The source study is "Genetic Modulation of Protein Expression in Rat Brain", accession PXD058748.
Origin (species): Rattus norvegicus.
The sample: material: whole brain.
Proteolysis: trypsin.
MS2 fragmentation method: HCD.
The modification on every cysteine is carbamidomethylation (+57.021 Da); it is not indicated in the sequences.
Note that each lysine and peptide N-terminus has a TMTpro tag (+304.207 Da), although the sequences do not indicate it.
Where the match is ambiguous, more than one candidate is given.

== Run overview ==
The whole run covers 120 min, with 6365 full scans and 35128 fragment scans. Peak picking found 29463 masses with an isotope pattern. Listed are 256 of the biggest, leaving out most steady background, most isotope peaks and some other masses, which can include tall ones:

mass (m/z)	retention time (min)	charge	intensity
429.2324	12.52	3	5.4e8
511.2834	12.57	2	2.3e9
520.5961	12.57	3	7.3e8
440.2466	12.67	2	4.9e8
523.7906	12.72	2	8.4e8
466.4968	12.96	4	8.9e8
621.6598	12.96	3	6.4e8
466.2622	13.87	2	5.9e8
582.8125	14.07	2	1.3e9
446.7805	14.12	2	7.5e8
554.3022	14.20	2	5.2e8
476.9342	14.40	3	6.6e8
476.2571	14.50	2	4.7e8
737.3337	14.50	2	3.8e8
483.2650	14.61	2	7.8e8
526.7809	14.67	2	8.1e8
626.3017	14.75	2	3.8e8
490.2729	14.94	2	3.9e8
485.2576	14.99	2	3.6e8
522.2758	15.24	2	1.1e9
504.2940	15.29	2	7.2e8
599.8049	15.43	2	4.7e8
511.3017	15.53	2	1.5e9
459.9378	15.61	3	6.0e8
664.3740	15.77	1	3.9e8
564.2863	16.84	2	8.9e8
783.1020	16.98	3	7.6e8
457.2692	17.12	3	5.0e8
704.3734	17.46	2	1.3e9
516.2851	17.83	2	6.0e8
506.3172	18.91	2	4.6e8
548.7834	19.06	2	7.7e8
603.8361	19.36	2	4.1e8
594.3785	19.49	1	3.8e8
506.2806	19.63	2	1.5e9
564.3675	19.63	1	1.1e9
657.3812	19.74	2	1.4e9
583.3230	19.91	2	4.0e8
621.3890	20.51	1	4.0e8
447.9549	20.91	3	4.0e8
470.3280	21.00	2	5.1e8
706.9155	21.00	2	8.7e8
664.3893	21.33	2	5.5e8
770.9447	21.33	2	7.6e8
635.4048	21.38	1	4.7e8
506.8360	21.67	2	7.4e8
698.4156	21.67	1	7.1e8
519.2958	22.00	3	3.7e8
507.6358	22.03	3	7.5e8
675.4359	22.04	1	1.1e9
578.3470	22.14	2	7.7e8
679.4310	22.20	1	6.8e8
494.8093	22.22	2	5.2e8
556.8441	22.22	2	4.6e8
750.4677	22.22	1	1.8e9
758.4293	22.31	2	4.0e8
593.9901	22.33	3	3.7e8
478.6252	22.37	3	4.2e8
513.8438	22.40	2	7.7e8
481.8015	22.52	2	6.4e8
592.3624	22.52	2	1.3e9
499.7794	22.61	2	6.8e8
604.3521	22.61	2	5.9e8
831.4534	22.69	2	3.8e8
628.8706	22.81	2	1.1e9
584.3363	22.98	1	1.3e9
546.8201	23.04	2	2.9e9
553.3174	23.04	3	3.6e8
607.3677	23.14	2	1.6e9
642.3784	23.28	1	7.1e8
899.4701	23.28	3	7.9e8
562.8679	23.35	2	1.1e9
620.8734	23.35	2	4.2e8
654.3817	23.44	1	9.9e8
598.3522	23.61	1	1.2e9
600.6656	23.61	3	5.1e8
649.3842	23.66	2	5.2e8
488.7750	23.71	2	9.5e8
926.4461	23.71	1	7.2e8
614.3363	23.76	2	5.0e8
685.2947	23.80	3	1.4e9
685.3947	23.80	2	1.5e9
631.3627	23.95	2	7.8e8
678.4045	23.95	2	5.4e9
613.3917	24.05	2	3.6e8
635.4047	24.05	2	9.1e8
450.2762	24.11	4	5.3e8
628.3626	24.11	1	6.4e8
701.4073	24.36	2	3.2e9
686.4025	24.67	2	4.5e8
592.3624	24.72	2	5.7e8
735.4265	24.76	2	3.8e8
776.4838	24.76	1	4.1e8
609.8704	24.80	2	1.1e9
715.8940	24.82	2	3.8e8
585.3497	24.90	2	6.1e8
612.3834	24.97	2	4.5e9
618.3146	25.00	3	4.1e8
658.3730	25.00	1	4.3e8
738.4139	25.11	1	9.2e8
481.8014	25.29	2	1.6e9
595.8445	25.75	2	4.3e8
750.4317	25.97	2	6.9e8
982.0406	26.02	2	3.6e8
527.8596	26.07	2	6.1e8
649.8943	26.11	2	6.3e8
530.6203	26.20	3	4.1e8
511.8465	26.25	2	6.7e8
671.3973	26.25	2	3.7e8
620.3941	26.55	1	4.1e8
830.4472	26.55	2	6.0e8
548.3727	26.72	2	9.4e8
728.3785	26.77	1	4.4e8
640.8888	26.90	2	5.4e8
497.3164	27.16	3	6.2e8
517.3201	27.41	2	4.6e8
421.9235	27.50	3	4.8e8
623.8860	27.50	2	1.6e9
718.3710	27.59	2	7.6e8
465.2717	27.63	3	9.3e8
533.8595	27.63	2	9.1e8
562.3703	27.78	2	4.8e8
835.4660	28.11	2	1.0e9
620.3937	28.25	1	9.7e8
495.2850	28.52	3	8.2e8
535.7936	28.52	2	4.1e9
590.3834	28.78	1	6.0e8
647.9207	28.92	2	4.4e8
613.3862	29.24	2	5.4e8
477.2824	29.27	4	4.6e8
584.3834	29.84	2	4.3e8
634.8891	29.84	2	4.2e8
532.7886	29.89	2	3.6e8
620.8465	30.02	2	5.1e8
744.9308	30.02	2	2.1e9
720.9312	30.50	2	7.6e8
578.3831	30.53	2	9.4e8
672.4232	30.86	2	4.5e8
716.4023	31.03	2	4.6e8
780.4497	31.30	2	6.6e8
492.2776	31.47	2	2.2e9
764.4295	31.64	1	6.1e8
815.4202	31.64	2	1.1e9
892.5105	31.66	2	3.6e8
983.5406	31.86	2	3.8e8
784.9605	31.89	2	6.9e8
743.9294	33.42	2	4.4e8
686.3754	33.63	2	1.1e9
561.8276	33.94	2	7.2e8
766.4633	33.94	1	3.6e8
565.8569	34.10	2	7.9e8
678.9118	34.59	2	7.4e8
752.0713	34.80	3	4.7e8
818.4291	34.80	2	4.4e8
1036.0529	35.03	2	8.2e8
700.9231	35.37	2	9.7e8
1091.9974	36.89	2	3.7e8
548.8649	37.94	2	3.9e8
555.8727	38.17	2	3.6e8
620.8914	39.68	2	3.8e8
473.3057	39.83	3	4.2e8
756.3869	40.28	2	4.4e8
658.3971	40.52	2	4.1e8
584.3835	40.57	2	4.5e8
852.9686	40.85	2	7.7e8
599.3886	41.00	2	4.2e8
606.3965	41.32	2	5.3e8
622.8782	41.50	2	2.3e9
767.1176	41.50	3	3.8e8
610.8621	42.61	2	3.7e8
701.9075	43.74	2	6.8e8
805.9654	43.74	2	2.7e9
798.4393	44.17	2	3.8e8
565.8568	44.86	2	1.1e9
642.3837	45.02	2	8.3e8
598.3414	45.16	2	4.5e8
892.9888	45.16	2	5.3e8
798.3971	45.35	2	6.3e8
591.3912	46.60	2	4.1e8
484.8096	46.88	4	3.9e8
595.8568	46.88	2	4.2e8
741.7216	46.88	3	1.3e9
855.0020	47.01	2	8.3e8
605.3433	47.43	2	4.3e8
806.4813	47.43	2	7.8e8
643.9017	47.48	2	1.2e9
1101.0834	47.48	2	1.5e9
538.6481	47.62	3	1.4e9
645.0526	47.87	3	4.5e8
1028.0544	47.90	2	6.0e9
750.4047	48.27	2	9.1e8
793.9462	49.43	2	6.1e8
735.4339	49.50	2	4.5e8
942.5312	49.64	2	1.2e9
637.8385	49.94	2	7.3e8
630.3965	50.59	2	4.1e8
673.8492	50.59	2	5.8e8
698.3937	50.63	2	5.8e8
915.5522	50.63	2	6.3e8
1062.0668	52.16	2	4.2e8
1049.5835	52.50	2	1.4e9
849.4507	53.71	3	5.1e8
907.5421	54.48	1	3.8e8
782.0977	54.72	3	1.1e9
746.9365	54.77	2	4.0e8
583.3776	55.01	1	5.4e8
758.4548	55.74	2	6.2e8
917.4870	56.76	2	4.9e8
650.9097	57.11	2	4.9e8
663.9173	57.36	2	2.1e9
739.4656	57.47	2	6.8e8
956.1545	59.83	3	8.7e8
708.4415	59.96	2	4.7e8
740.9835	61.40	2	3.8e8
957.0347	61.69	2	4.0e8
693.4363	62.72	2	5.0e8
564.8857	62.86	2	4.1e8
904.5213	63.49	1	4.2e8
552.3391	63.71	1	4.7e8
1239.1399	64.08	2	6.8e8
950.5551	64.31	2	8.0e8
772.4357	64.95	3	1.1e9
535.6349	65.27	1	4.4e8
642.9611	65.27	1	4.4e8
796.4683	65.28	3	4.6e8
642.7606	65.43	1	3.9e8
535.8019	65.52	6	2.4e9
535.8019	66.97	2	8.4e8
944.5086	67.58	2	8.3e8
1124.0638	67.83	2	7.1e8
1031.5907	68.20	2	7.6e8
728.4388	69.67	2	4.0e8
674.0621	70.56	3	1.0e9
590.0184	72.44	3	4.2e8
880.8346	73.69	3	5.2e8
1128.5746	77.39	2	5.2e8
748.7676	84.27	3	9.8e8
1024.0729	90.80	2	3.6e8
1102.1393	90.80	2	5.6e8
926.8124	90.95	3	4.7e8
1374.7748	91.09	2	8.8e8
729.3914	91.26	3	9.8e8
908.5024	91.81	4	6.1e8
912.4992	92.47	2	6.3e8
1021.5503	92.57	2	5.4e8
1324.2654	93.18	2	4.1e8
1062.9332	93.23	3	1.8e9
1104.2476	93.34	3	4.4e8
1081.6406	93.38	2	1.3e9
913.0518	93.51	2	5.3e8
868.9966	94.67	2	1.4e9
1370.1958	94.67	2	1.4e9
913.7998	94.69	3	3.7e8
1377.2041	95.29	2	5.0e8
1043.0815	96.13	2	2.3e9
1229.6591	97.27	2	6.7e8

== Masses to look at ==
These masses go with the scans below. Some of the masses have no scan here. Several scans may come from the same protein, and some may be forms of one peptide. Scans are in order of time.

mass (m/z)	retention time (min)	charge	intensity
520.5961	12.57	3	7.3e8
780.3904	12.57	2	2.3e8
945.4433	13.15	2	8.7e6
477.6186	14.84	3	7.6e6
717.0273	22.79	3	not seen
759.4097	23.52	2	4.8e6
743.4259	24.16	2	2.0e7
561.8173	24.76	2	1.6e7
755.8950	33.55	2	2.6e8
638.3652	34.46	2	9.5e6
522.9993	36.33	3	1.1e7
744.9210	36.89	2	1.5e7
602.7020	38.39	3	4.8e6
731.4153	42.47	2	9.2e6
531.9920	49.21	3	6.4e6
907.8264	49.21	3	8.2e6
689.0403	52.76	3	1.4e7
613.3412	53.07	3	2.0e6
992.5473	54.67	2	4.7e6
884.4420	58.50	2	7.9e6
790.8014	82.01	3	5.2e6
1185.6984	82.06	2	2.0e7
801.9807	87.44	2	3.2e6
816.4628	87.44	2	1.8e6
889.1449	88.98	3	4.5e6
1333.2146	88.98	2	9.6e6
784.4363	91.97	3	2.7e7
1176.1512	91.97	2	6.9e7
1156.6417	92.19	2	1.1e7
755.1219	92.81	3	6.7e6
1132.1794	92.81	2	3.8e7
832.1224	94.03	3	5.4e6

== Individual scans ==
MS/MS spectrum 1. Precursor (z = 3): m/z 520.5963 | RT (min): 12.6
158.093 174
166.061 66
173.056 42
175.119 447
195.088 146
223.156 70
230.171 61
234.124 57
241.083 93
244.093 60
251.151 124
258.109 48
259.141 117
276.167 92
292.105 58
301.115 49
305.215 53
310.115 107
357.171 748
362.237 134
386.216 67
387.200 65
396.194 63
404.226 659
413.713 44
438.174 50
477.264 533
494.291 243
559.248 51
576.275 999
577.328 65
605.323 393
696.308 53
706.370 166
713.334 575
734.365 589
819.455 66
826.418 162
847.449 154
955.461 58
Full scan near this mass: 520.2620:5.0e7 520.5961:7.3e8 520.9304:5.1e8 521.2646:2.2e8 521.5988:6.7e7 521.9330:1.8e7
Peak identities: 158.093: y1-NH3+, 173.056: internal GD, 175.119: y1+, 195.088: internal HG, 223.156: internal LH-CO, 244.093: internal DQ, 251.151: internal LH, 258.109: internal QE, 259.141: y2-NH3+, 276.167: y2+, 301.115: internal GDQ, 305.215: intact tag, 310.115: internal HGD, 357.171: y6++, 362.237: b1+, 386.216: y3-H2O+, 387.200: y3-NH3+, 404.226: y3+, 413.713: y7++, 438.174: internal HGDQ, 477.264: b2+, 559.248: y5-NH3+, 576.275: y5+, 577.328: a3+, 605.323: b3+, 696.308: y6-NH3+, 706.370: a4+, 713.334: y6+, 734.365: b4+, 819.455: a5+, 826.418: y7+, 847.449: b5+, 955.461: y8+
Peptide matches:
#1 GDQELHGDQTR	confident
From: Cell adhesion molecule 3 (Cadm3, Q1WIM3)

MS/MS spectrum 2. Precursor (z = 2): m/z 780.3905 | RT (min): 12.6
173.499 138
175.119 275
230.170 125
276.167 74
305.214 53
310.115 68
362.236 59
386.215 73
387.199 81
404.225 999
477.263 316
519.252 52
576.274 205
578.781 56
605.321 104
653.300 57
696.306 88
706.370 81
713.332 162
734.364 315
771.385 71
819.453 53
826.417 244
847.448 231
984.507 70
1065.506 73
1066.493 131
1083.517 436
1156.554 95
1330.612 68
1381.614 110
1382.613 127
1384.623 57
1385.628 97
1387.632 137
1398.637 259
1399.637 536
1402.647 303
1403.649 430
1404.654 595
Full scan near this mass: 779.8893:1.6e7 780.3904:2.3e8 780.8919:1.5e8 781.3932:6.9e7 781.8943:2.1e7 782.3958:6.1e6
The same neutral mass as scan 1, at another charge and at about the same time. Shared peaks include scan 1's b4+, b5+, y1+, y2+, y3+, y5+, y6+ and y7+.
Peak identities: 175.119: y1+, 276.167: y2+, 305.214: intact tag, 310.115: internal HGD, 362.236: b1+, 386.215: y3-H2O+, 387.199: y3-NH3+, 404.225: y3+, 477.263: b2+, 519.252: y4+, 576.274: y5+, 578.781: b8++, 605.321: b3+, 696.306: y6-NH3+, 706.370: a4+, 713.332: y6+, 734.364: b4+, 771.385: precursor-H2O++, 819.453: a5+, 826.417: y7+, 847.448: b5+, 984.507: b6+, 1065.506: y9-H2O+, 1066.493: y9-NH3+, 1083.517: y9+, 1156.554: b8+
Peptide matches:
#1 GDQELHGDQTR	confident
From: Cell adhesion molecule 3 (Cadm3, Q1WIM3)

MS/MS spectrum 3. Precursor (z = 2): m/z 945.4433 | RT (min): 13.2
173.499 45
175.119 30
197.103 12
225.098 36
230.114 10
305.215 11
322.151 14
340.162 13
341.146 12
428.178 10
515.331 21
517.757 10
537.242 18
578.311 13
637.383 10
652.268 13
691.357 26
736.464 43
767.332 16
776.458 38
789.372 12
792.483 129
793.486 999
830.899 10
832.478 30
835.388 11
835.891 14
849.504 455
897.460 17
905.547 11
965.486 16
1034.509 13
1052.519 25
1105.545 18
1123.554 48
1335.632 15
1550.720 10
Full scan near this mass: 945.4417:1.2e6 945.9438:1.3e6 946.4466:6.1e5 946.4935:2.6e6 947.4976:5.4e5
Peak identities: 305.215: intact tag, 322.151: y3-H2O+, 340.162: y3+, 537.242: y5-H2O+, 578.311: b3+, 652.268: y6-H2O+, 767.332: y7+, 835.388: b15-H2O++, 835.891: b15-H2O++ isotope, 965.486: b8+, 1034.509: b9-H2O+, 1052.519: b9+, 1105.545: b10-H2O+, 1123.554: b10+, 1335.632: b12+, 1550.720: b14+
Peptide matches:
#1 GSEGTGTASAPDQSHSP	fairly confident
From: Mitochondrial ribosomal protein S2 (Mrps2, A0ABK0L579)

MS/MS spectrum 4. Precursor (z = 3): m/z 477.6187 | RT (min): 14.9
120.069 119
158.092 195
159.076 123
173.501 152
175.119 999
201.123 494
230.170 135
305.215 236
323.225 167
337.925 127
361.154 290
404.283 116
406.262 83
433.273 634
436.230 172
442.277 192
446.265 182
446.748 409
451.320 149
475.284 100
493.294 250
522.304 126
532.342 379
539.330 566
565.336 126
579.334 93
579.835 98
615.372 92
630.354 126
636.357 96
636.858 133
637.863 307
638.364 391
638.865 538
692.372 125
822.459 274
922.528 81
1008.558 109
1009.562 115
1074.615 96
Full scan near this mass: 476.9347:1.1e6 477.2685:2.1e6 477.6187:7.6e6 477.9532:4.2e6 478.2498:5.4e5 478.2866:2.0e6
Peak identities: 158.092: y1-NH3+, 175.119: y1+, 305.215: intact tag, 406.262: b1+, 442.277: y4+, 475.284: b2-H2O+, 493.294: b2+, 522.304: y5-NH3+, 539.330: y5+, 579.334: b9++, 579.835: b9++ isotope, 822.459: y8-NH3+, 1008.558: y10-NH3+, 1009.562: y10-NH3+ isotope
Peptide matches:
#1 TSVGSRPPAVR	confident
From: Fibronectin type III and SPRY domain containing 1-like (Fsd1l, A0A0G2JZ60)

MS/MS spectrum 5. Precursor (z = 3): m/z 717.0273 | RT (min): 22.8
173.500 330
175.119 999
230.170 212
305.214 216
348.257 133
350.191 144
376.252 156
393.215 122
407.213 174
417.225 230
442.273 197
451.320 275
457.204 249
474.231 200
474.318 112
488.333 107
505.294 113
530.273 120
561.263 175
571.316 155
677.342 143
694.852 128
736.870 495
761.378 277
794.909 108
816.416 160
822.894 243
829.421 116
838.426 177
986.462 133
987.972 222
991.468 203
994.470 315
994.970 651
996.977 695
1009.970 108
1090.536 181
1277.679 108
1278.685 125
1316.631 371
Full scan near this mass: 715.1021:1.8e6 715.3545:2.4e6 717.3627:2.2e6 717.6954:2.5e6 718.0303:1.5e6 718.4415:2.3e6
Peak identities: 175.119: y1+, 305.214: intact tag, 348.257: a1+, 376.252: b1+, 417.225: b5++, 457.204: y4-NH3+, 474.231: y4+, 505.294: b2+, 530.273: b7++, 561.263: y5+, 677.342: b4+, 694.852: b10++, 736.870: y13++, 761.378: y7+, 794.909: b12++, 816.416: b5-NH3+, 822.894: y15++, 829.421: b13-H2O++, 838.426: b13++, 991.468: y9+, 1090.536: y10+, 1316.631: y12+
Peptide matches:
#1 AEGDRPEVTESISPSDR	confident
From: Lysosomal-trafficking regulator (Lyst, A0A8I6B436)

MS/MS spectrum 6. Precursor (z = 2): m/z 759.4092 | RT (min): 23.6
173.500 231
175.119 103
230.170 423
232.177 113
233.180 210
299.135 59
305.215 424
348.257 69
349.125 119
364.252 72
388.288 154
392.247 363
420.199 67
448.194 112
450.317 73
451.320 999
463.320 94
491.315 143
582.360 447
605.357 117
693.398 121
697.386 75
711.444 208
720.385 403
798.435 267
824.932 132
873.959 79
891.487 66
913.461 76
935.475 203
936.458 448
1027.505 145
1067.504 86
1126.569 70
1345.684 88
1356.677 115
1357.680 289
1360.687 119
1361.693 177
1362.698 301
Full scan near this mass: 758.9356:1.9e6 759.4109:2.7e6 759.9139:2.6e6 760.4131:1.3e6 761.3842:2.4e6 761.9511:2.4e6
Peak identities: 305.215: intact tag, 364.252: a1+, 392.247: b1+, 451.320: y1+, 463.320: a2+, 491.315: b2+, 582.360: y2+, 605.357: b3+, 697.386: y3+, 720.385: b4+, 798.435: y4+, 913.461: y5+, 936.458: b6+, 1027.505: y6+, 1067.504: b7+, 1126.569: y7+
Peptide matches:
#1 SVNDTDMK	confident
From: Phospholipase D1 (Pld1, P70496)

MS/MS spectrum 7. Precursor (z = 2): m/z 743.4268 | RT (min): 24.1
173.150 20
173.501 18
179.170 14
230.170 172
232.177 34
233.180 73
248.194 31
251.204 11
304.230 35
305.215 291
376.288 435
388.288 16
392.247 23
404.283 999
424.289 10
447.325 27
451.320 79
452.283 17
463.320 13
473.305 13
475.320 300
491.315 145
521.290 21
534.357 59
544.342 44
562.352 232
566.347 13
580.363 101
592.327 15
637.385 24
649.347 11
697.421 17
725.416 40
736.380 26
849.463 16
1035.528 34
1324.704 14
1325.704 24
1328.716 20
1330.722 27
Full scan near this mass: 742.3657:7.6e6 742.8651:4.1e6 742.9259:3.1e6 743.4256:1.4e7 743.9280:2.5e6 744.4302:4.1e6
Peak identities: 305.215: intact tag, 392.247: b1+, 451.320: y1+, 521.290: b2+, 566.347: y2+, 592.327: b3+, 637.385: y3+, 649.347: b4+, 736.380: b5+, 849.463: b6+, 1035.528: b8+
Peptide matches:
#1 SEAGSIADK	fairly confident
From: Unc-80 homolog, NALCN channel complex subunit (Unc80, D3ZXX3)

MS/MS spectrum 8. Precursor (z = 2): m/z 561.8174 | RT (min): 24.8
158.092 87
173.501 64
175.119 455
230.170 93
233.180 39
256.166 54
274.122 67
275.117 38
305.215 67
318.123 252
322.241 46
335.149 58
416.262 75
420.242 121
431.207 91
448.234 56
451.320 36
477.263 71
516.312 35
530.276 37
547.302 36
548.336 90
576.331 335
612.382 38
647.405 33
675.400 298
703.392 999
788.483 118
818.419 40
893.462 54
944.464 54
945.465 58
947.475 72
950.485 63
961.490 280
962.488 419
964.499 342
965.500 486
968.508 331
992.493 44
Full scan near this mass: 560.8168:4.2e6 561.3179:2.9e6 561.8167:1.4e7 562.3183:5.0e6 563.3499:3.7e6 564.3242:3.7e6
Peak identities: 158.092: y1-NH3+, 175.119: y1+, 256.166: internal GVV, 274.122: internal LC, 305.215: intact tag, 318.123: y2-NH3+, 335.149: y2+, 420.242: b1+, 431.207: y3-NH3+, 448.234: y3+, 477.263: b2+, 530.276: y4-NH3+, 547.302: y4+, 548.336: a3+, 576.331: b3+, 647.405: a4+, 675.400: b4+, 703.392: y6+, 788.483: b5+
Peptide matches:
#1 DGVVLCR	confident
From: Rho guanine nucleotide exchange factor 7 (Arhgef7, A0A8I6AP31)

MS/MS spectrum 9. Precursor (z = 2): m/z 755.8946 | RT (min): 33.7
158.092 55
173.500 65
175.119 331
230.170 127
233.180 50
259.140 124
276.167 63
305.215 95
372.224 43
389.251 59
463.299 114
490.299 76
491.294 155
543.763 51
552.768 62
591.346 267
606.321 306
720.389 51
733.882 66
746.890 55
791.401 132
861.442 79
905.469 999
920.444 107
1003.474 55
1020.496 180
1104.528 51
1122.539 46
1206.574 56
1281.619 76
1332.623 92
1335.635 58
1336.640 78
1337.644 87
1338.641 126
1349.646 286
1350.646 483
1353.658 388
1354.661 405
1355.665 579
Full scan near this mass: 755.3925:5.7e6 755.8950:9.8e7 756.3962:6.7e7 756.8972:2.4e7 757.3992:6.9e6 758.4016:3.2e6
Peak identities: 158.092: y1-NH3+, 175.119: y1+, 259.140: y2-NH3+, 276.167: y2+, 305.215: intact tag, 372.224: y3-NH3+, 389.251: y3+, 463.299: a1+, 490.299: y4+, 491.294: b1+, 591.346: y5+, 606.321: b2+, 720.389: y6+, 746.890: precursor-H2O++, 791.401: b4+, 905.469: y8+, 920.444: b5+, 1003.474: b6-H2O+, 1020.496: y9+, 1104.528: b7-H2O+, 1122.539: b7+
Peptide matches:
#1 WDGQETTLTR	confident
From: Fatty acid-binding protein, heart (Fabp3, P07483)

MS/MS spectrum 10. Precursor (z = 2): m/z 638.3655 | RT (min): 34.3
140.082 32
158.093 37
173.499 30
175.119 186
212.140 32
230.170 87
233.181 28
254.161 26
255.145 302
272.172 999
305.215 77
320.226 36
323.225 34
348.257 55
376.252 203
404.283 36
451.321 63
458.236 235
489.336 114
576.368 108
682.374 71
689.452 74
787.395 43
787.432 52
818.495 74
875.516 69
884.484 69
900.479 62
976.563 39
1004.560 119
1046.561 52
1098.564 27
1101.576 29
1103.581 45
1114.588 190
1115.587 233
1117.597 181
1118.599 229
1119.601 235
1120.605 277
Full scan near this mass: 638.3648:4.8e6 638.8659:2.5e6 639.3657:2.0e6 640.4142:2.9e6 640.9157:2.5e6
Peak identities: 158.093: y1-NH3+, 175.119: y1+, 254.161: y2-H2O+, 255.145: y2-NH3+, 272.172: y2+, 305.215: intact tag, 348.257: a1+, 376.252: b1+, 458.236: y4+, 489.336: b2+, 576.368: b3+, 689.452: b4+, 787.395: y7+, 818.495: b5+, 875.516: b6+, 900.479: y8+, 976.563: a7+, 1004.560: b7+
Peptide matches:
#1 AISLEGEPR	confident
From: Disks large homolog 2 (Dlg2, Q63622)

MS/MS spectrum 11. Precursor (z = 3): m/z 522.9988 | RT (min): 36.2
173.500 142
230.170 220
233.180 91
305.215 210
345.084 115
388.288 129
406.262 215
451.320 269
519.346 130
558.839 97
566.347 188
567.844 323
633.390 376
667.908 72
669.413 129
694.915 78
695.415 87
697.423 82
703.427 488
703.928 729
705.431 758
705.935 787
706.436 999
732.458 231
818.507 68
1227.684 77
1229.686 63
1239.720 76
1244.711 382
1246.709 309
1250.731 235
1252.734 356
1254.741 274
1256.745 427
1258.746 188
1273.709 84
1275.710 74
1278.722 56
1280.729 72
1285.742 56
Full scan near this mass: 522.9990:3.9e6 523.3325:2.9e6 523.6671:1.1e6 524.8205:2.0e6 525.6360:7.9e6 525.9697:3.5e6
Peak identities: 305.215: intact tag, 406.262: b1+, 451.320: y1+, 519.346: b2+, 558.839: b7++, 566.347: y2+, 633.390: b3+, 732.458: b4+, 818.507: y4-NH3+
Peptide matches:
#1 TINVIRDK	confident
From: Thy-1 membrane glycoprotein (Thy1, P01830)

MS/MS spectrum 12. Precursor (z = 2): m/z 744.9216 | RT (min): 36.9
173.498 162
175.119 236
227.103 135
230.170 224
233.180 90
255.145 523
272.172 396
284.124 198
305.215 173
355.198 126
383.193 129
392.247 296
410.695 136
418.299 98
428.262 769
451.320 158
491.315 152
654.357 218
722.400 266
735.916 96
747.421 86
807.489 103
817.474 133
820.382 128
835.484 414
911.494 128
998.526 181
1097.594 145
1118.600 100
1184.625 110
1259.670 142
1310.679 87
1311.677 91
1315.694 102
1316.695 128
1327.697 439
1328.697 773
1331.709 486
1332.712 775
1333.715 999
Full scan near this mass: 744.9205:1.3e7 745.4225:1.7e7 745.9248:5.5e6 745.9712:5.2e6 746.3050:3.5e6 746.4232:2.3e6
Peak identities: 175.119: y1+, 227.103: internal PE, 255.145: y2-NH3+, 272.172: y2+, 284.124: internal PEG, 305.215: intact tag, 355.198: internal GSLP, 383.193: internal PEGV, 392.247: b1+, 428.262: y4+, 491.315: b2+, 654.357: y6+, 722.400: b5+, 735.916: precursor-H2O++, 807.489: a6+, 817.474: b6-H2O+, 835.484: b6+, 911.494: y9+, 998.526: y10+, 1097.594: y11+, 1118.600: b9+
Peptide matches:
#1 SVSGSLPEGVPR	confident
From: Protocadherin 17 (Predicted) (Pcdh17, A6HU20)

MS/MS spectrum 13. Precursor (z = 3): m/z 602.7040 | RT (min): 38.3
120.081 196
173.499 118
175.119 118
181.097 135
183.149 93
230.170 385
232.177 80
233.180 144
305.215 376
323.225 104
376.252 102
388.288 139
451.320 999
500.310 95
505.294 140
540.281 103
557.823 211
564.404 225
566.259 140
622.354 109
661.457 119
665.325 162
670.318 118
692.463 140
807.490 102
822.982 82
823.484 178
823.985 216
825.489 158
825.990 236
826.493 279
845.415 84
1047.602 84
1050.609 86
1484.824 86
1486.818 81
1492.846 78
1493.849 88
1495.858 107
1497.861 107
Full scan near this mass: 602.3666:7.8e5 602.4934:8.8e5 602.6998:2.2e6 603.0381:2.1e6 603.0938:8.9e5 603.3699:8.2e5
Peak identities: 120.081: imm. F, 305.215: intact tag, 451.320: y1+, 500.310: b3++, 557.823: b4++, 564.404: y2+, 692.463: y3+, 807.490: y4+
Peptide matches:
#1 KFDDQLK	confident
From: Rho GTPase-activating protein 5 (Arhgap5, A6HBI5)

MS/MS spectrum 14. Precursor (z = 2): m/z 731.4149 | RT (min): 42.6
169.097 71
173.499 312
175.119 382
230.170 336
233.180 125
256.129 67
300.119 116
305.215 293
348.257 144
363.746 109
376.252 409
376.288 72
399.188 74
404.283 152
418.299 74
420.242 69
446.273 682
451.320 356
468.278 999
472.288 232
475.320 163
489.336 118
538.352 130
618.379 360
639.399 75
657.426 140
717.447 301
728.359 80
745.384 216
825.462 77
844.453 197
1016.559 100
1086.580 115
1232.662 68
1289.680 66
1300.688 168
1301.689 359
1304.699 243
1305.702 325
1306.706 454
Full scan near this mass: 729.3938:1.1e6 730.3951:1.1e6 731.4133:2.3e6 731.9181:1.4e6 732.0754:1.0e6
Peak identities: 175.119: y1+, 300.119: internal PSD, 305.215: intact tag, 348.257: a1+, 376.252: b1+, 399.188: internal VPSD, 446.273: y4+, 489.336: b2+, 618.379: b3+, 717.447: b4+, 728.359: y7-NH3+, 745.384: y7+, 844.453: y8+, 1016.559: b7+, 1086.580: y10+
Peptide matches:
#1 ALEVPSDVTAR	confident
From: Growth factor receptor-bound protein 14 (Grb14, O88900)

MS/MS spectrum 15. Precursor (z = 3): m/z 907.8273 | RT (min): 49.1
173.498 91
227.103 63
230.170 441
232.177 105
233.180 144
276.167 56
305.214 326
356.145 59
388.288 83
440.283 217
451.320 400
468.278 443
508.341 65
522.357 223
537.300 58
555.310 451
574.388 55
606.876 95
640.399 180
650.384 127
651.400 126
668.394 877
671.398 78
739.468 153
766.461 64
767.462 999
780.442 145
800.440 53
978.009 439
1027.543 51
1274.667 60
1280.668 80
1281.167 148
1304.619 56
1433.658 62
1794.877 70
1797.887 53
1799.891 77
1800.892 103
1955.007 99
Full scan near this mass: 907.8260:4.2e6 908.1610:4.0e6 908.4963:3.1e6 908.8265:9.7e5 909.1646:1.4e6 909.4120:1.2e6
Peak identities: 227.103: internal PE, 305.214: intact tag, 356.145: internal PEE, 440.283: a1+, 451.320: y1+, 468.278: b1+, 522.357: y2+, 537.300: b2-H2O+, 555.310: b2+, 606.876: y5++, 640.399: a3+, 650.384: b3-H2O+, 651.400: y3+, 668.394: b3+, 671.398: y6++, 739.468: a4+, 767.462: b4+, 780.442: y4+, 800.440: y8++, 978.009: y11++, 1027.543: y12++, 1955.007: y11+
Peptide matches:
#1 YSLVPEEEEEKEEAK	confident
From: Zinc finger CCHC domain-containing protein 17 (Zcchc17, A6ISP0)

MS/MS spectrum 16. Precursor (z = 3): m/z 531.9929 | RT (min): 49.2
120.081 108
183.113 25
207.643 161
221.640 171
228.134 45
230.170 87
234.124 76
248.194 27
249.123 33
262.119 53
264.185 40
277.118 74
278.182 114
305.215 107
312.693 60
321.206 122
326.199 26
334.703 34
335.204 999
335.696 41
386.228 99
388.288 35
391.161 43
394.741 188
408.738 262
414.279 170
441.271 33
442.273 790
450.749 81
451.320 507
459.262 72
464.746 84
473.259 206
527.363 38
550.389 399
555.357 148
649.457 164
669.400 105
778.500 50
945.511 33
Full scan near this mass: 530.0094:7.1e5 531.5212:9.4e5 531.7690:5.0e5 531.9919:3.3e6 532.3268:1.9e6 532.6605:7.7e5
Peak identities: 120.081: imm. F, 221.640: b1++, 228.134: internal IN, 234.124: internal NF-CO, 249.123: internal FE-CO, 262.119: internal NF, 277.118: internal FE, 278.182: b2++, 305.215: intact tag, 326.199: b3-H2O++, 335.204: b3++, 391.161: internal NFE, 408.738: b4++, 414.279: a1+, 442.273: b1+, 451.320: y1+, 464.746: b5-NH3++, 473.259: b5++, 527.363: a2+, 550.389: y2+, 555.357: b2+, 649.457: y3+, 669.400: b3+, 778.500: y4+, 945.511: b5+
Peptide matches:
#1 HINFEVVK	confident
From: Protein pelota homolog (Pelo, Q5XIP1)

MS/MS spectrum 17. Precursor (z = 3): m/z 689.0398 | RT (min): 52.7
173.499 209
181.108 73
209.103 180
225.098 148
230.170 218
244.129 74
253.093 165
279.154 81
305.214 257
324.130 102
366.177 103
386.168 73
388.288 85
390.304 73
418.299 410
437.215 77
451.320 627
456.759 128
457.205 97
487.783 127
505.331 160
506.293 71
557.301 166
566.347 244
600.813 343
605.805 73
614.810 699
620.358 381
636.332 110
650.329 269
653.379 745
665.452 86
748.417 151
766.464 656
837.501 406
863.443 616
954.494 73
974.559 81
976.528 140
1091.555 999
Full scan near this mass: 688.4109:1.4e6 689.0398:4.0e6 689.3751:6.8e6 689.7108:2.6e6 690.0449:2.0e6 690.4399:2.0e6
Peak identities: 181.108: internal HA-CO, 209.103: internal HA, 225.098: internal DH-CO, 253.093: internal DH, 305.214: intact tag, 324.130: internal DHA, 366.177: internal LDH, 390.304: a1+, 418.299: b1+, 437.215: internal LDHA, 451.320: y1+, 487.783: y6++, 505.331: b2+, 566.347: y2+, 605.805: b8-H2O++, 614.810: b8++, 620.358: b3+, 650.329: b9++, 653.379: y3+, 748.417: b4+, 766.464: y4+, 837.501: y5+, 863.443: b5+, 974.559: y6+, 976.528: b6+, 1091.555: b7+
Peptide matches:
#1 LSDQDLDHALSDK	confident
From: Mitochondrial Rho GTPase 2 (Rhot2, Q7TSA0)

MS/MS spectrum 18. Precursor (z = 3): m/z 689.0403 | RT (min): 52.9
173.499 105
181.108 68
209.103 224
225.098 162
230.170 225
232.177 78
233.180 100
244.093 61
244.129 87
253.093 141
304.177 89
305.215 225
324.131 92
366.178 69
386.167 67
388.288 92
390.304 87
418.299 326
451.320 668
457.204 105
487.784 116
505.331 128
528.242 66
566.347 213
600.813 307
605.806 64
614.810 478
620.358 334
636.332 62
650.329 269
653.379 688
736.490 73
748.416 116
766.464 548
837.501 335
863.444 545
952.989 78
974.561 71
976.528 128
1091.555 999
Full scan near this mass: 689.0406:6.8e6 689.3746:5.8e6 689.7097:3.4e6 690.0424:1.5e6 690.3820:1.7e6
The same precursor as scan 17 and at about the same time. Shared peaks include scan 17's b9++, y1+, y2+, y3+, y4+, y5+, y6+ and y6++.
Peak identities: 181.108: internal HA-CO, 209.103: internal HA, 225.098: internal DH-CO, 244.093: internal DQ, 253.093: internal DH, 305.215: intact tag, 324.131: internal DHA, 366.178: internal LDH, 390.304: a1+, 418.299: b1+, 451.320: y1+, 487.784: y6++, 505.331: b2+, 566.347: y2+, 605.806: b8-H2O++, 614.810: b8++, 620.358: b3+, 650.329: b9++, 653.379: y3+, 748.416: b4+, 766.464: y4+, 837.501: y5+, 863.444: b5+, 974.561: y6+, 976.528: b6+, 1091.555: b7+
Peptide matches:
#1 LSDQDLDHALSDK	confident
From: Mitochondrial Rho GTPase 2 (Rhot2, Q7TSA0)

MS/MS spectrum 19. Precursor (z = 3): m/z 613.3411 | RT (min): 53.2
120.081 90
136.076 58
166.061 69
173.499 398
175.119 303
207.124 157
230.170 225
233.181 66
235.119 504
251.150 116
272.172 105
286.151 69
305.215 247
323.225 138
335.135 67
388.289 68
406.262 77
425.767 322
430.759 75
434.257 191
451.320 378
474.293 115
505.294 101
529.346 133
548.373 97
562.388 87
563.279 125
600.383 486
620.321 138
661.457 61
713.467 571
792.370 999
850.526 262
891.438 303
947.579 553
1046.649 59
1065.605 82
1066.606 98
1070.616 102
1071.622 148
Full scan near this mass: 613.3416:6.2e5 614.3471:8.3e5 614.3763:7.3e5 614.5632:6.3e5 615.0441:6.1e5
Peak identities: 175.119: y1+, 207.124: internal PH-CO, 235.119: internal PH, 251.150: internal HL, 286.151: y2-NH3+, 305.215: intact tag, 406.262: a1+, 425.767: y7++, 434.257: b1+, 474.293: y8++, 505.294: b2+, 529.346: y4+, 563.279: b8++, 600.383: y5+, 620.321: b3+, 713.467: y6+, 792.370: b5+, 850.526: y7+, 891.438: b6+, 947.579: y8+, 1046.649: y9+
Peptide matches:
#1 EADGDVPHLALLQR	confident
From: Similar to 2310047B19Rik protein (Predicted), isoform CRA_a (RGD1308026_predicted, A6JNW4)

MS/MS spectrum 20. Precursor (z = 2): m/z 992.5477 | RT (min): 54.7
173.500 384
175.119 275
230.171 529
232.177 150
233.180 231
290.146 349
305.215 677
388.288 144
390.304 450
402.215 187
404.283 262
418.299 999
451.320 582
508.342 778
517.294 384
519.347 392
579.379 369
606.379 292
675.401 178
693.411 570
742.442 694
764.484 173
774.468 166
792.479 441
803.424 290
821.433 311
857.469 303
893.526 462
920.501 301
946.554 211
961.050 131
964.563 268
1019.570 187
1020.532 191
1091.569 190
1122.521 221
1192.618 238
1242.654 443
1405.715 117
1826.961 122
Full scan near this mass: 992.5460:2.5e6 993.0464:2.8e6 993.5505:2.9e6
Peak identities: 305.215: intact tag, 390.304: a1+, 418.299: b1+, 451.320: y1+, 508.342: y2+, 519.347: b2+, 579.379: y3+, 606.379: b3+, 675.401: b4-H2O+, 693.411: b4+, 742.442: y4+, 764.484: a5+, 774.468: b5-H2O+, 792.479: b5+, 857.469: y5+, 893.526: b6+, 946.554: b7-H2O+, 964.563: b7+, 1020.532: y6+, 1091.569: y7+, 1192.618: y8+, 1242.654: b9+, 1405.715: b10+
Peptide matches:
#1 LTSSVTAYDYAGK	confident
From: Cytochrome c oxidase subunit 7A2-like, mitochondrial (Cox7a2l_predicted, A6H9M3)

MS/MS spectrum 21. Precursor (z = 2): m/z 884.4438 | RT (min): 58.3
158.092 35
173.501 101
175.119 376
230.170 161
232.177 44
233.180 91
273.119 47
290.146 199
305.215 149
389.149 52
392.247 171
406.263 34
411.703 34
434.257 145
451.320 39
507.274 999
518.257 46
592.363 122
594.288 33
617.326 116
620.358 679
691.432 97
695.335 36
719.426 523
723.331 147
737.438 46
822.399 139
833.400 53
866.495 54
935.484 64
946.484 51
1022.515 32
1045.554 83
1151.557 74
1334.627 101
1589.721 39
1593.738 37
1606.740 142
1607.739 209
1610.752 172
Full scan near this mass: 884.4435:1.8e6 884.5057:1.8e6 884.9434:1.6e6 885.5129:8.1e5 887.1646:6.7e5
Peak identities: 158.092: y1-NH3+, 175.119: y1+, 273.119: y2-NH3+, 290.146: y2+, 305.215: intact tag, 389.149: internal CEV, 406.263: a1+, 434.257: b1+, 518.257: y4+, 594.288: b2+, 617.326: y5+, 695.335: a3+, 723.331: b3+, 822.399: b4+, 833.400: y7+, 935.484: b5+, 946.484: y8+, 1022.515: b6+, 1045.554: y9+, 1151.557: b7+, 1334.627: y11+
Peptide matches:
#1 ECEVLSEVVEDR	confident
From: Serine dehydratase-like (Sdsl, A0A6N3IN21)

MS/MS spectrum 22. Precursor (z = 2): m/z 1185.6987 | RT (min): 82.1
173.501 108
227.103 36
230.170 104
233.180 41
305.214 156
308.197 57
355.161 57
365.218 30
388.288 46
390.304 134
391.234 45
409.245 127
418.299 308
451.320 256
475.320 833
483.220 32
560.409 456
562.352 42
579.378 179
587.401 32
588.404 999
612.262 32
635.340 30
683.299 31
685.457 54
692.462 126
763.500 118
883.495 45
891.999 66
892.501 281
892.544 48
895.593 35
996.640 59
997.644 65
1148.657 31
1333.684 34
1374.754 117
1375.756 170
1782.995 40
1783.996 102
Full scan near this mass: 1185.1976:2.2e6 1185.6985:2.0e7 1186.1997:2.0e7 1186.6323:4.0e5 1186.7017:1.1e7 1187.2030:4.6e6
Peak identities: 227.103: internal PE, 305.214: intact tag, 308.197: internal LPP, 355.161: internal PEQ, 365.218: internal GLPP, 390.304: a1+, 409.245: internal PPLT, 418.299: b1+, 451.320: y1+, 475.320: b2+, 483.220: internal PEQQ, 560.409: a3+, 562.352: y2-NH3+, 579.378: y2+, 588.404: b3+, 612.262: internal PEQQE, 635.340: internal PPLTPE, 683.299: internal PEQQEA, 685.457: b4+, 692.462: y3+, 763.500: y4+, 891.999: y13++, 892.544: y5+, 895.593: b6+, 996.640: b7+, 997.644: b7+ isotope, 1148.657: y7+, 1374.754: y9+, 1375.756: y9+ isotope, 1782.995: y13+
Peptide matches:
#1 LGLPPLTPEQQEALQK	confident
From: Poly(U)-binding-splicing factor PUF60 (Puf60, Q9WV25)

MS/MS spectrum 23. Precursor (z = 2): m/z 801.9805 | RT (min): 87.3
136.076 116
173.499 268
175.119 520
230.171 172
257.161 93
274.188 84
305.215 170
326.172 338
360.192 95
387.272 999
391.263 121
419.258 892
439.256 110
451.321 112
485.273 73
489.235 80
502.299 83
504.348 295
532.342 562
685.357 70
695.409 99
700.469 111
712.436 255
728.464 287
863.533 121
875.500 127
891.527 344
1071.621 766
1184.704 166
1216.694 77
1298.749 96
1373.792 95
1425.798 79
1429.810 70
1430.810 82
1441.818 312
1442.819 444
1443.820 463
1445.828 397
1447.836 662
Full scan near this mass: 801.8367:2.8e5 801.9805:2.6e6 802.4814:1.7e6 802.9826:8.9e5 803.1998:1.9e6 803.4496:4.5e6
Peak identities: 136.076: imm. Y, 175.119: y1+, 257.161: y2-NH3+, 274.188: y2+, 305.215: intact tag, 326.172: internal PLD, 360.192: internal PVY, 387.272: y3+, 391.263: a1+, 419.258: b1+, 439.256: internal PLDI, 485.273: y4-NH3+, 489.235: internal YPLD, 502.299: y4+, 504.348: a2+, 532.342: b2+, 685.357: internal PVYPLD, 695.409: y6-NH3+, 700.469: a4+, 712.436: y6+, 728.464: b4+, 863.533: a5+, 875.500: y7+, 891.527: b5+, 1071.621: y9+, 1184.704: y10+, 1216.694: b8+
Peptide matches:
#1 NLPVYPLDIVR	confident
From: protein-tyrosine-phosphatase (Ptpn3, A0ABK0L0K4)

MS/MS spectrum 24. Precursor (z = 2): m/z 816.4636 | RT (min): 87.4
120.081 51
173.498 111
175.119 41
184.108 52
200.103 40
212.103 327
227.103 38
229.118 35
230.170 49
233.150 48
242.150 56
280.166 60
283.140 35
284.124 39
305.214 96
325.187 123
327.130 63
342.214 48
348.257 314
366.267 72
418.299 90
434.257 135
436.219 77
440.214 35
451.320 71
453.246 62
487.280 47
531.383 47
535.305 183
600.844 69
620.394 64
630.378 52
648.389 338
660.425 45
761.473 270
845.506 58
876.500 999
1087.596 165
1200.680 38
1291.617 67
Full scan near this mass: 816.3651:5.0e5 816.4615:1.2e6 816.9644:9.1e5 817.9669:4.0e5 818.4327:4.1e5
Peak identities: 184.108: internal PN-CO, 200.103: internal QA, 212.103: internal PN, 229.118: internal LD, 233.150: y2+, 242.150: internal LQ, 305.214: intact tag, 325.187: internal PNL, 327.130: internal DPN, 434.257: b1+, 440.214: internal LDPN, 453.246: internal PNLQ, 535.305: b2+, 620.394: a3+, 630.378: b3-H2O+, 648.389: b3+, 761.473: b4+, 876.500: b5+, 1087.596: b7+, 1200.680: b8+
Peptide matches:
#1 ETILDPNLQATL	confident
From: Neuron navigator 1 (Nav1, D4A5I4)

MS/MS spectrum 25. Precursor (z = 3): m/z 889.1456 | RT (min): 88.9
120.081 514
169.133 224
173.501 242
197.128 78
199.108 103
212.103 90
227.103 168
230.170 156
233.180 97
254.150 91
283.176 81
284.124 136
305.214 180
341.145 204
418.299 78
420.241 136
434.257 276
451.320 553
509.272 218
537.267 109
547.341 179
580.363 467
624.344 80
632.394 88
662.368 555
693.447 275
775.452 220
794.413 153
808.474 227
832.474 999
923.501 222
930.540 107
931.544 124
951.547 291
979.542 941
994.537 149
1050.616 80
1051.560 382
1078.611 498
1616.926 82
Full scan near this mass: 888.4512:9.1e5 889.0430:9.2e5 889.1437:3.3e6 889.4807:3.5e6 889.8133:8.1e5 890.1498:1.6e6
Peak identities: 120.081: imm. F, 169.133: internal VP-CO, 197.128: internal VP, 199.108: internal PE-CO, 212.103: internal GGP, 227.103: internal PE, 254.150: internal GPV, 284.124: internal PEG, 305.214: intact tag, 341.145: internal PEGG, 434.257: b1+, 451.320: y1+, 537.267: internal PEGGPV, 547.341: b2+, 580.363: y2+, 624.344: y9++, 662.368: b3+, 693.447: y3+, 775.452: b4+, 794.413: y13++, 808.474: y4+, 832.474: b5+, 923.501: y5+, 951.547: a6+, 979.542: b6+, 994.537: y6+, 1050.616: a7+, 1051.560: y7+, 1078.611: b7+
Peptide matches:
#1 EIDLGFVPEGGPVGADDIEK	confident
From: MIA SH3 domain ER export factor 3 (Mia3, A0ABK0LMS4)

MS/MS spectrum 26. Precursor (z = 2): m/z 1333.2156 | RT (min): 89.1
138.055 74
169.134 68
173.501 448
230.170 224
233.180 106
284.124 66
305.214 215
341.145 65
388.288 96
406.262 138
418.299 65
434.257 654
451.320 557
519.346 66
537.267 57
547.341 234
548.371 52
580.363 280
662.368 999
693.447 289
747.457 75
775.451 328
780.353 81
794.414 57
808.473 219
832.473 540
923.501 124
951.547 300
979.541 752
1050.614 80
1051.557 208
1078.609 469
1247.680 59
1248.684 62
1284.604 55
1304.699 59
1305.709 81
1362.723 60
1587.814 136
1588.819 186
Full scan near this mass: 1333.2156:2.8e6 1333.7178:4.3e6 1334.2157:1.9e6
Same neutral mass as scan 25, in a different charge state and at about the same time. Shared peaks include that scan's b7+, y1+, y2+, y3+, y4+, y5+, y7+ and y13++.
Peak identities: 284.124: internal PEG, 305.214: intact tag, 341.145: internal PEGG, 406.262: a1+, 434.257: b1+, 451.320: y1+, 519.346: a2+, 537.267: internal PEGGPV, 547.341: b2+, 580.363: y2+, 662.368: b3+, 693.447: y3+, 747.457: a4+, 775.451: b4+, 794.414: y13++, 808.473: y4+, 832.473: b5+, 923.501: y5+, 951.547: a6+, 979.541: b6+, 1050.614: a7+, 1051.557: y7+, 1078.609: b7+, 1247.680: y9+, 1248.684: y9+ isotope, 1304.699: b9+, 1305.709: b9+ isotope, 1587.814: y13+, 1588.819: y13+ isotope
Peptide matches:
#1 EIDLGFVPEGGPVGADDIEK	confident
From: MIA SH3 domain ER export factor 3 (Mia3, A0ABK0LMS4)

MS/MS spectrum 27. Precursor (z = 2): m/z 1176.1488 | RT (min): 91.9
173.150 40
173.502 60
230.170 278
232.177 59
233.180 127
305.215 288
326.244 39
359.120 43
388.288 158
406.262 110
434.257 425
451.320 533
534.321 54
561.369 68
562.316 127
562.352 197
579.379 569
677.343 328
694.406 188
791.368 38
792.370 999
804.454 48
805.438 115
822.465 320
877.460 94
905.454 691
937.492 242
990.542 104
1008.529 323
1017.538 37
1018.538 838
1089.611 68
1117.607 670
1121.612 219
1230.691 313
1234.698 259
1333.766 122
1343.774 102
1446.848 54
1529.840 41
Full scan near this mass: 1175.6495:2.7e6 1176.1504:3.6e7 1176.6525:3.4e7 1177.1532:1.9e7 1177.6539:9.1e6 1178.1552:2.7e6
Peak identities: 305.215: intact tag, 326.244: internal LLV, 359.120: internal QDD, 406.262: a1+, 434.257: b1+, 451.320: y1+, 534.321: a2+, 561.369: y2-H2O+, 562.316: b2+, 562.352: y2-NH3+, 579.379: y2+, 677.343: b3+, 694.406: y3+, 792.370: b4+, 804.454: y4-H2O+, 805.438: y4-NH3+, 822.465: y4+, 877.460: a5+, 905.454: b5+, 937.492: y5+, 990.542: a6+, 1008.529: y6+, 1018.538: b6+, 1089.611: a7+, 1117.607: b7+, 1121.612: y7+, 1230.691: b8+, 1234.698: y8+, 1333.766: y9+, 1343.774: b9+, 1446.848: y10+, 1529.840: b11+
Peptide matches:
#1 EQDDLLVLLADQDQK	confident
From: General vesicular transport factor p115 (Uso1, P41542)

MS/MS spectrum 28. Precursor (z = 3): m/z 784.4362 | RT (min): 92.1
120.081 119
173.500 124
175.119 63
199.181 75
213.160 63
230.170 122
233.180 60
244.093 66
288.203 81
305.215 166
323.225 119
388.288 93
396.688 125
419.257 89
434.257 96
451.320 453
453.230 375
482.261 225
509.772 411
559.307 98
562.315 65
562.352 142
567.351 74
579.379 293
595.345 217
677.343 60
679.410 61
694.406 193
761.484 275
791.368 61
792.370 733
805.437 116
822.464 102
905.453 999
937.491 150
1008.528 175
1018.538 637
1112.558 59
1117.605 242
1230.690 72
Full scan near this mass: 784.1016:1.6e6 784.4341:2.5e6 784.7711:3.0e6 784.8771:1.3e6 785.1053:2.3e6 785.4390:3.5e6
Same neutral mass as scan 27, at another charge and at about the same time. The peaks in common include that scan's b7+, b8+, y1+, y2+, y3+, y4+, y5+ and y6+.
Peak identities: 213.160: internal LV, 244.093: internal QD, 305.215: intact tag, 434.257: b1+, 451.320: y1+, 562.315: b2+, 562.352: y2-NH3+, 579.379: y2+, 677.343: b3+, 694.406: y3+, 792.370: b4+, 805.437: y4-NH3+, 822.464: y4+, 905.453: b5+, 937.491: y5+, 1008.528: y6+, 1018.538: b6+, 1117.605: b7+, 1230.690: b8+
Peptide matches:
#1 EQDDLLVLLADQDQK	confident
From: General vesicular transport factor p115 (Uso1, P41542)

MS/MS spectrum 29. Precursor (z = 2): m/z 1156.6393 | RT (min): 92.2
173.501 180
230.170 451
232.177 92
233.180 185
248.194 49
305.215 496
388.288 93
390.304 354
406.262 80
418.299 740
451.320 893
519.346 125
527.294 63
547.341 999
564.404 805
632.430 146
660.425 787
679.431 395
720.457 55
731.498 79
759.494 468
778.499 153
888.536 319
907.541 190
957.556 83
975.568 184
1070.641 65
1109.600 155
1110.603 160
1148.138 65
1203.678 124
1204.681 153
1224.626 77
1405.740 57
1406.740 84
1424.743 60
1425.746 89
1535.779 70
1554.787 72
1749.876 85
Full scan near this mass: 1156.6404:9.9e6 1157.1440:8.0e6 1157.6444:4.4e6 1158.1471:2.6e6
Peak identities: 305.215: intact tag, 390.304: a1+, 418.299: b1+, 451.320: y1+, 519.346: a2+, 547.341: b2+, 564.404: y2+, 632.430: a3+, 660.425: b3+, 679.431: y3+, 731.498: a4+, 759.494: b4+, 778.499: y4+, 888.536: b5+, 907.541: y5+, 957.556: b6-H2O+, 975.568: b6+, 1070.641: b7-H2O+, 1109.600: y7+, 1110.603: y7+ isotope, 1203.678: b8+, 1204.681: b8+ isotope, 1224.626: y8+, 1405.740: b10+, 1406.740: y10-H2O+, 1424.743: y10+, 1425.746: y10+ isotope, 1535.779: y11-H2O+
Peptide matches:
#1 LELVESLDSDEVDLK	confident
From: Neuron navigator 1 (Nav1, D4A5I4)

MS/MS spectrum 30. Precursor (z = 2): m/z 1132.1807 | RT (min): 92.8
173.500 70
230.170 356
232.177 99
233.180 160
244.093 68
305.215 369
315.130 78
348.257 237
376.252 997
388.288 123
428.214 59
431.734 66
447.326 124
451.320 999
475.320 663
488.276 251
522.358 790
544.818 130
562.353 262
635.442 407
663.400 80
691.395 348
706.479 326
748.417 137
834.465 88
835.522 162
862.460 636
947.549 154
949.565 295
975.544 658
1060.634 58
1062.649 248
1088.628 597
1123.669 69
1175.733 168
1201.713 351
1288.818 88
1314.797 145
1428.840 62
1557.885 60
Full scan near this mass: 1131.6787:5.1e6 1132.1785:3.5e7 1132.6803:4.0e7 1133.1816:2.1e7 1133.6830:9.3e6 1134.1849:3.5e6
Peak identities: 244.093: internal NE, 305.215: intact tag, 315.130: internal NEA, 348.257: a1+, 376.252: b1+, 428.214: internal LNEA, 447.326: a2+, 451.320: y1+, 475.320: b2+, 522.358: y2+, 562.353: b3+, 635.442: y3+, 663.400: a4+, 691.395: b4+, 706.479: y4+, 748.417: b5+, 834.465: a6+, 835.522: y5+, 862.460: b6+, 947.549: a7+, 949.565: y6+, 975.544: b7+, 1060.634: a8+, 1062.649: y7+, 1088.628: b8+, 1123.669: precursor-NH3++, 1175.733: y8+, 1201.713: b9+, 1288.818: y9+, 1314.797: b10+, 1428.840: b11+, 1557.885: b12+
Peptide matches:
#1 AVSEGNLLLLNEALAK	confident
From: PCI domain-containing protein 2 (Pcid2, A0ABK0LYJ9)

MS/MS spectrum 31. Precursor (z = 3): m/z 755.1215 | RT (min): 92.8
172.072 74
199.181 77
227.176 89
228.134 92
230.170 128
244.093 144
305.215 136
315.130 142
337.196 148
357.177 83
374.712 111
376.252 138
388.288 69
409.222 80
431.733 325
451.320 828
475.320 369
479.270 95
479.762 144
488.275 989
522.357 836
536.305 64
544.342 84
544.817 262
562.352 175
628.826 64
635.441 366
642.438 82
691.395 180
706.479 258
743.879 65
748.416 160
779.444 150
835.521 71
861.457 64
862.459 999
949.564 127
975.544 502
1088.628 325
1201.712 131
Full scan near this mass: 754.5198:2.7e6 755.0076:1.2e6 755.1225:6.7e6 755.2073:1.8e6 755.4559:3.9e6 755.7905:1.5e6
Same neutral mass as scan 30, in a different charge state and at about the same time. The peaks in common include that scan's b8+, b9+, y1+, y2+, y3+, y4+, y5+ and y6+.
Peak identities: 172.072: internal GN, 199.181: internal LL-CO, 227.176: internal LL, 228.134: internal NL, 244.093: internal NE, 305.215: intact tag, 315.130: internal NEA, 357.177: internal LNE, 376.252: b1+, 451.320: y1+, 475.320: b2+, 522.357: y2+, 544.342: b3-H2O+, 562.352: b3+, 635.441: y3+, 691.395: b4+, 706.479: y4+, 748.416: b5+, 835.521: y5+, 862.459: b6+, 949.564: y6+, 975.544: b7+, 1088.628: b8+, 1201.712: b9+
Peptide matches:
#1 AVSEGNLLLLNEALAK	confident
From: PCI domain-containing protein 2 (Pcid2, A0ABK0LYJ9)

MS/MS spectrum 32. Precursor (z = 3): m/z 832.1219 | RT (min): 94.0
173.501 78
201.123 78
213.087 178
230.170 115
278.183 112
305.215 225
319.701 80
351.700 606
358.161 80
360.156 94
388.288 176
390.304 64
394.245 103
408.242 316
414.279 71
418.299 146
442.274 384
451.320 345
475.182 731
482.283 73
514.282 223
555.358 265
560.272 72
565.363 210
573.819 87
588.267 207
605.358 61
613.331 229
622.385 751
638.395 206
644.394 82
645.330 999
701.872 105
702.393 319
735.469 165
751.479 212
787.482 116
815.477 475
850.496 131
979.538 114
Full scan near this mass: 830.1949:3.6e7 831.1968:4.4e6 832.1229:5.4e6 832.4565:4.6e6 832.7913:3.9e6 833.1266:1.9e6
Peak identities: 213.087: internal PD, 278.183: b2++, 305.215: intact tag, 351.700: b3++, 358.161: internal LED, 360.156: internal PDF, 408.242: b4++, 414.279: a1+, 442.274: b1+, 451.320: y1+, 475.182: internal PDFD, 514.282: b6++, 555.358: b2+, 565.363: y2+, 588.267: internal PDFDL, 605.358: y3-NH3+, 622.385: y3+, 638.395: b3-CH4SO+, 645.330: b8++, 701.872: b9++, 702.393: b3+, 735.469: y4+, 751.479: b4-CH4SO+, 787.482: a4+, 815.477: b4+, 850.496: y5+, 979.538: y6+
Peptide matches:
#1 HLM[+15.9949]LPDFDLLEDIGNK	confident
From: X-ray repair cross complementing 5 (Xrcc5, A0ABK0LB79)

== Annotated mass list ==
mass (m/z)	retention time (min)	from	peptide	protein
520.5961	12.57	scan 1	GDQELHGDQTR	Cadm3
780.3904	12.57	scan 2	GDQELHGDQTR	Cadm3
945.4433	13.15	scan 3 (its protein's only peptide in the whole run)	GSEGTGTASAPDQSHSP	Mrps2 (rests on one peptide)
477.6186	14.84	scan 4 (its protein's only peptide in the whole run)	TSVGSRPPAVR	Fsd1l (rests on one peptide)
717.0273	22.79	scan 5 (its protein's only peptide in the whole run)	AEGDRPEVTESISPSDR	Lyst (rests on one peptide)
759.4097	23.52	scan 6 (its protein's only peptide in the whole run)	SVNDTDMK	Pld1 (rests on one peptide)
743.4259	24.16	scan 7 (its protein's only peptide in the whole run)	SEAGSIADK	Unc80 (rests on one peptide)
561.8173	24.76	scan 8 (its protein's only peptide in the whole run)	DGVVLCR	Arhgef7 (rests on one peptide)
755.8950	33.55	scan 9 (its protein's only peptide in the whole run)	WDGQETTLTR	Fabp3 (rests on one peptide)
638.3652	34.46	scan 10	AISLEGEPR	Dlg2
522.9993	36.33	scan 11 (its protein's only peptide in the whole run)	TINVIRDK	Thy1 (rests on one peptide)
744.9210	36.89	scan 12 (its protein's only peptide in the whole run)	SVSGSLPEGVPR	Pcdh17 (rests on one peptide)
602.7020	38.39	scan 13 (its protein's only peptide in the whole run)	KFDDQLK	Arhgap5 (rests on one peptide)
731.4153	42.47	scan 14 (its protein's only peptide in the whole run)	ALEVPSDVTAR	Grb14 (rests on one peptide)
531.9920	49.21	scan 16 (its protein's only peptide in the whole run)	HINFEVVK	Pelo (rests on one peptide)
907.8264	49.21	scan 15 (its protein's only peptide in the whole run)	YSLVPEEEEEKEEAK	Zcchc17 (rests on one peptide)
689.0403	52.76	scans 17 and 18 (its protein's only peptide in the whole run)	LSDQDLDHALSDK	Rhot2 (rests on one peptide)
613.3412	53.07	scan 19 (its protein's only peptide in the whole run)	EADGDVPHLALLQR	Similar to 2310047B19Rik protein (Predicted), isoform CRA_a (A6JNW4) (rests on one peptide)
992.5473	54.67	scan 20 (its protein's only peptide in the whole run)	LTSSVTAYDYAGK	Cytochrome c oxidase subunit 7A2-like, mitochondrial (A6H9M3) (rests on one peptide)
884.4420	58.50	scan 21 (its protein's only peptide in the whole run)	ECEVLSEVVEDR	Sdsl (rests on one peptide)
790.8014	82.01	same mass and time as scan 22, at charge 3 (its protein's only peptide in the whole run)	LGLPPLTPEQQEALQK	Puf60 (rests on one peptide)
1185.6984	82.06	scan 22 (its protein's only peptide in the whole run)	LGLPPLTPEQQEALQK	Puf60 (rests on one peptide)
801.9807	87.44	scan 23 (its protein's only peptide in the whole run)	NLPVYPLDIVR	Ptpn3 (rests on one peptide)
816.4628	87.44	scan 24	ETILDPNLQATL	Nav1
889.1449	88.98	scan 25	EIDLGFVPEGGPVGADDIEK	Mia3
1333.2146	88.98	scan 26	EIDLGFVPEGGPVGADDIEK	Mia3
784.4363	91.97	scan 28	EQDDLLVLLADQDQK	Uso1
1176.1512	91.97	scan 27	EQDDLLVLLADQDQK	Uso1
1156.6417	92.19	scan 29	LELVESLDSDEVDLK	Nav1
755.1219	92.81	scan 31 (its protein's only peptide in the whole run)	AVSEGNLLLLNEALAK	Pcid2 (rests on one peptide)
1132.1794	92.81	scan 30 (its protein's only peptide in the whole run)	AVSEGNLLLLNEALAK	Pcid2 (rests on one peptide)
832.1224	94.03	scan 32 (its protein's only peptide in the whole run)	HLM[+15.9949]LPDFDLLEDIGNK	Xrcc5 (rests on one peptide)

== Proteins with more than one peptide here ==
- Scans 24 and 29: 2 peptides of Neuron navigator 1 (Nav1, D4A5I4). These scans cover residues 652-666 and 2141-2152 of its 2152 residues.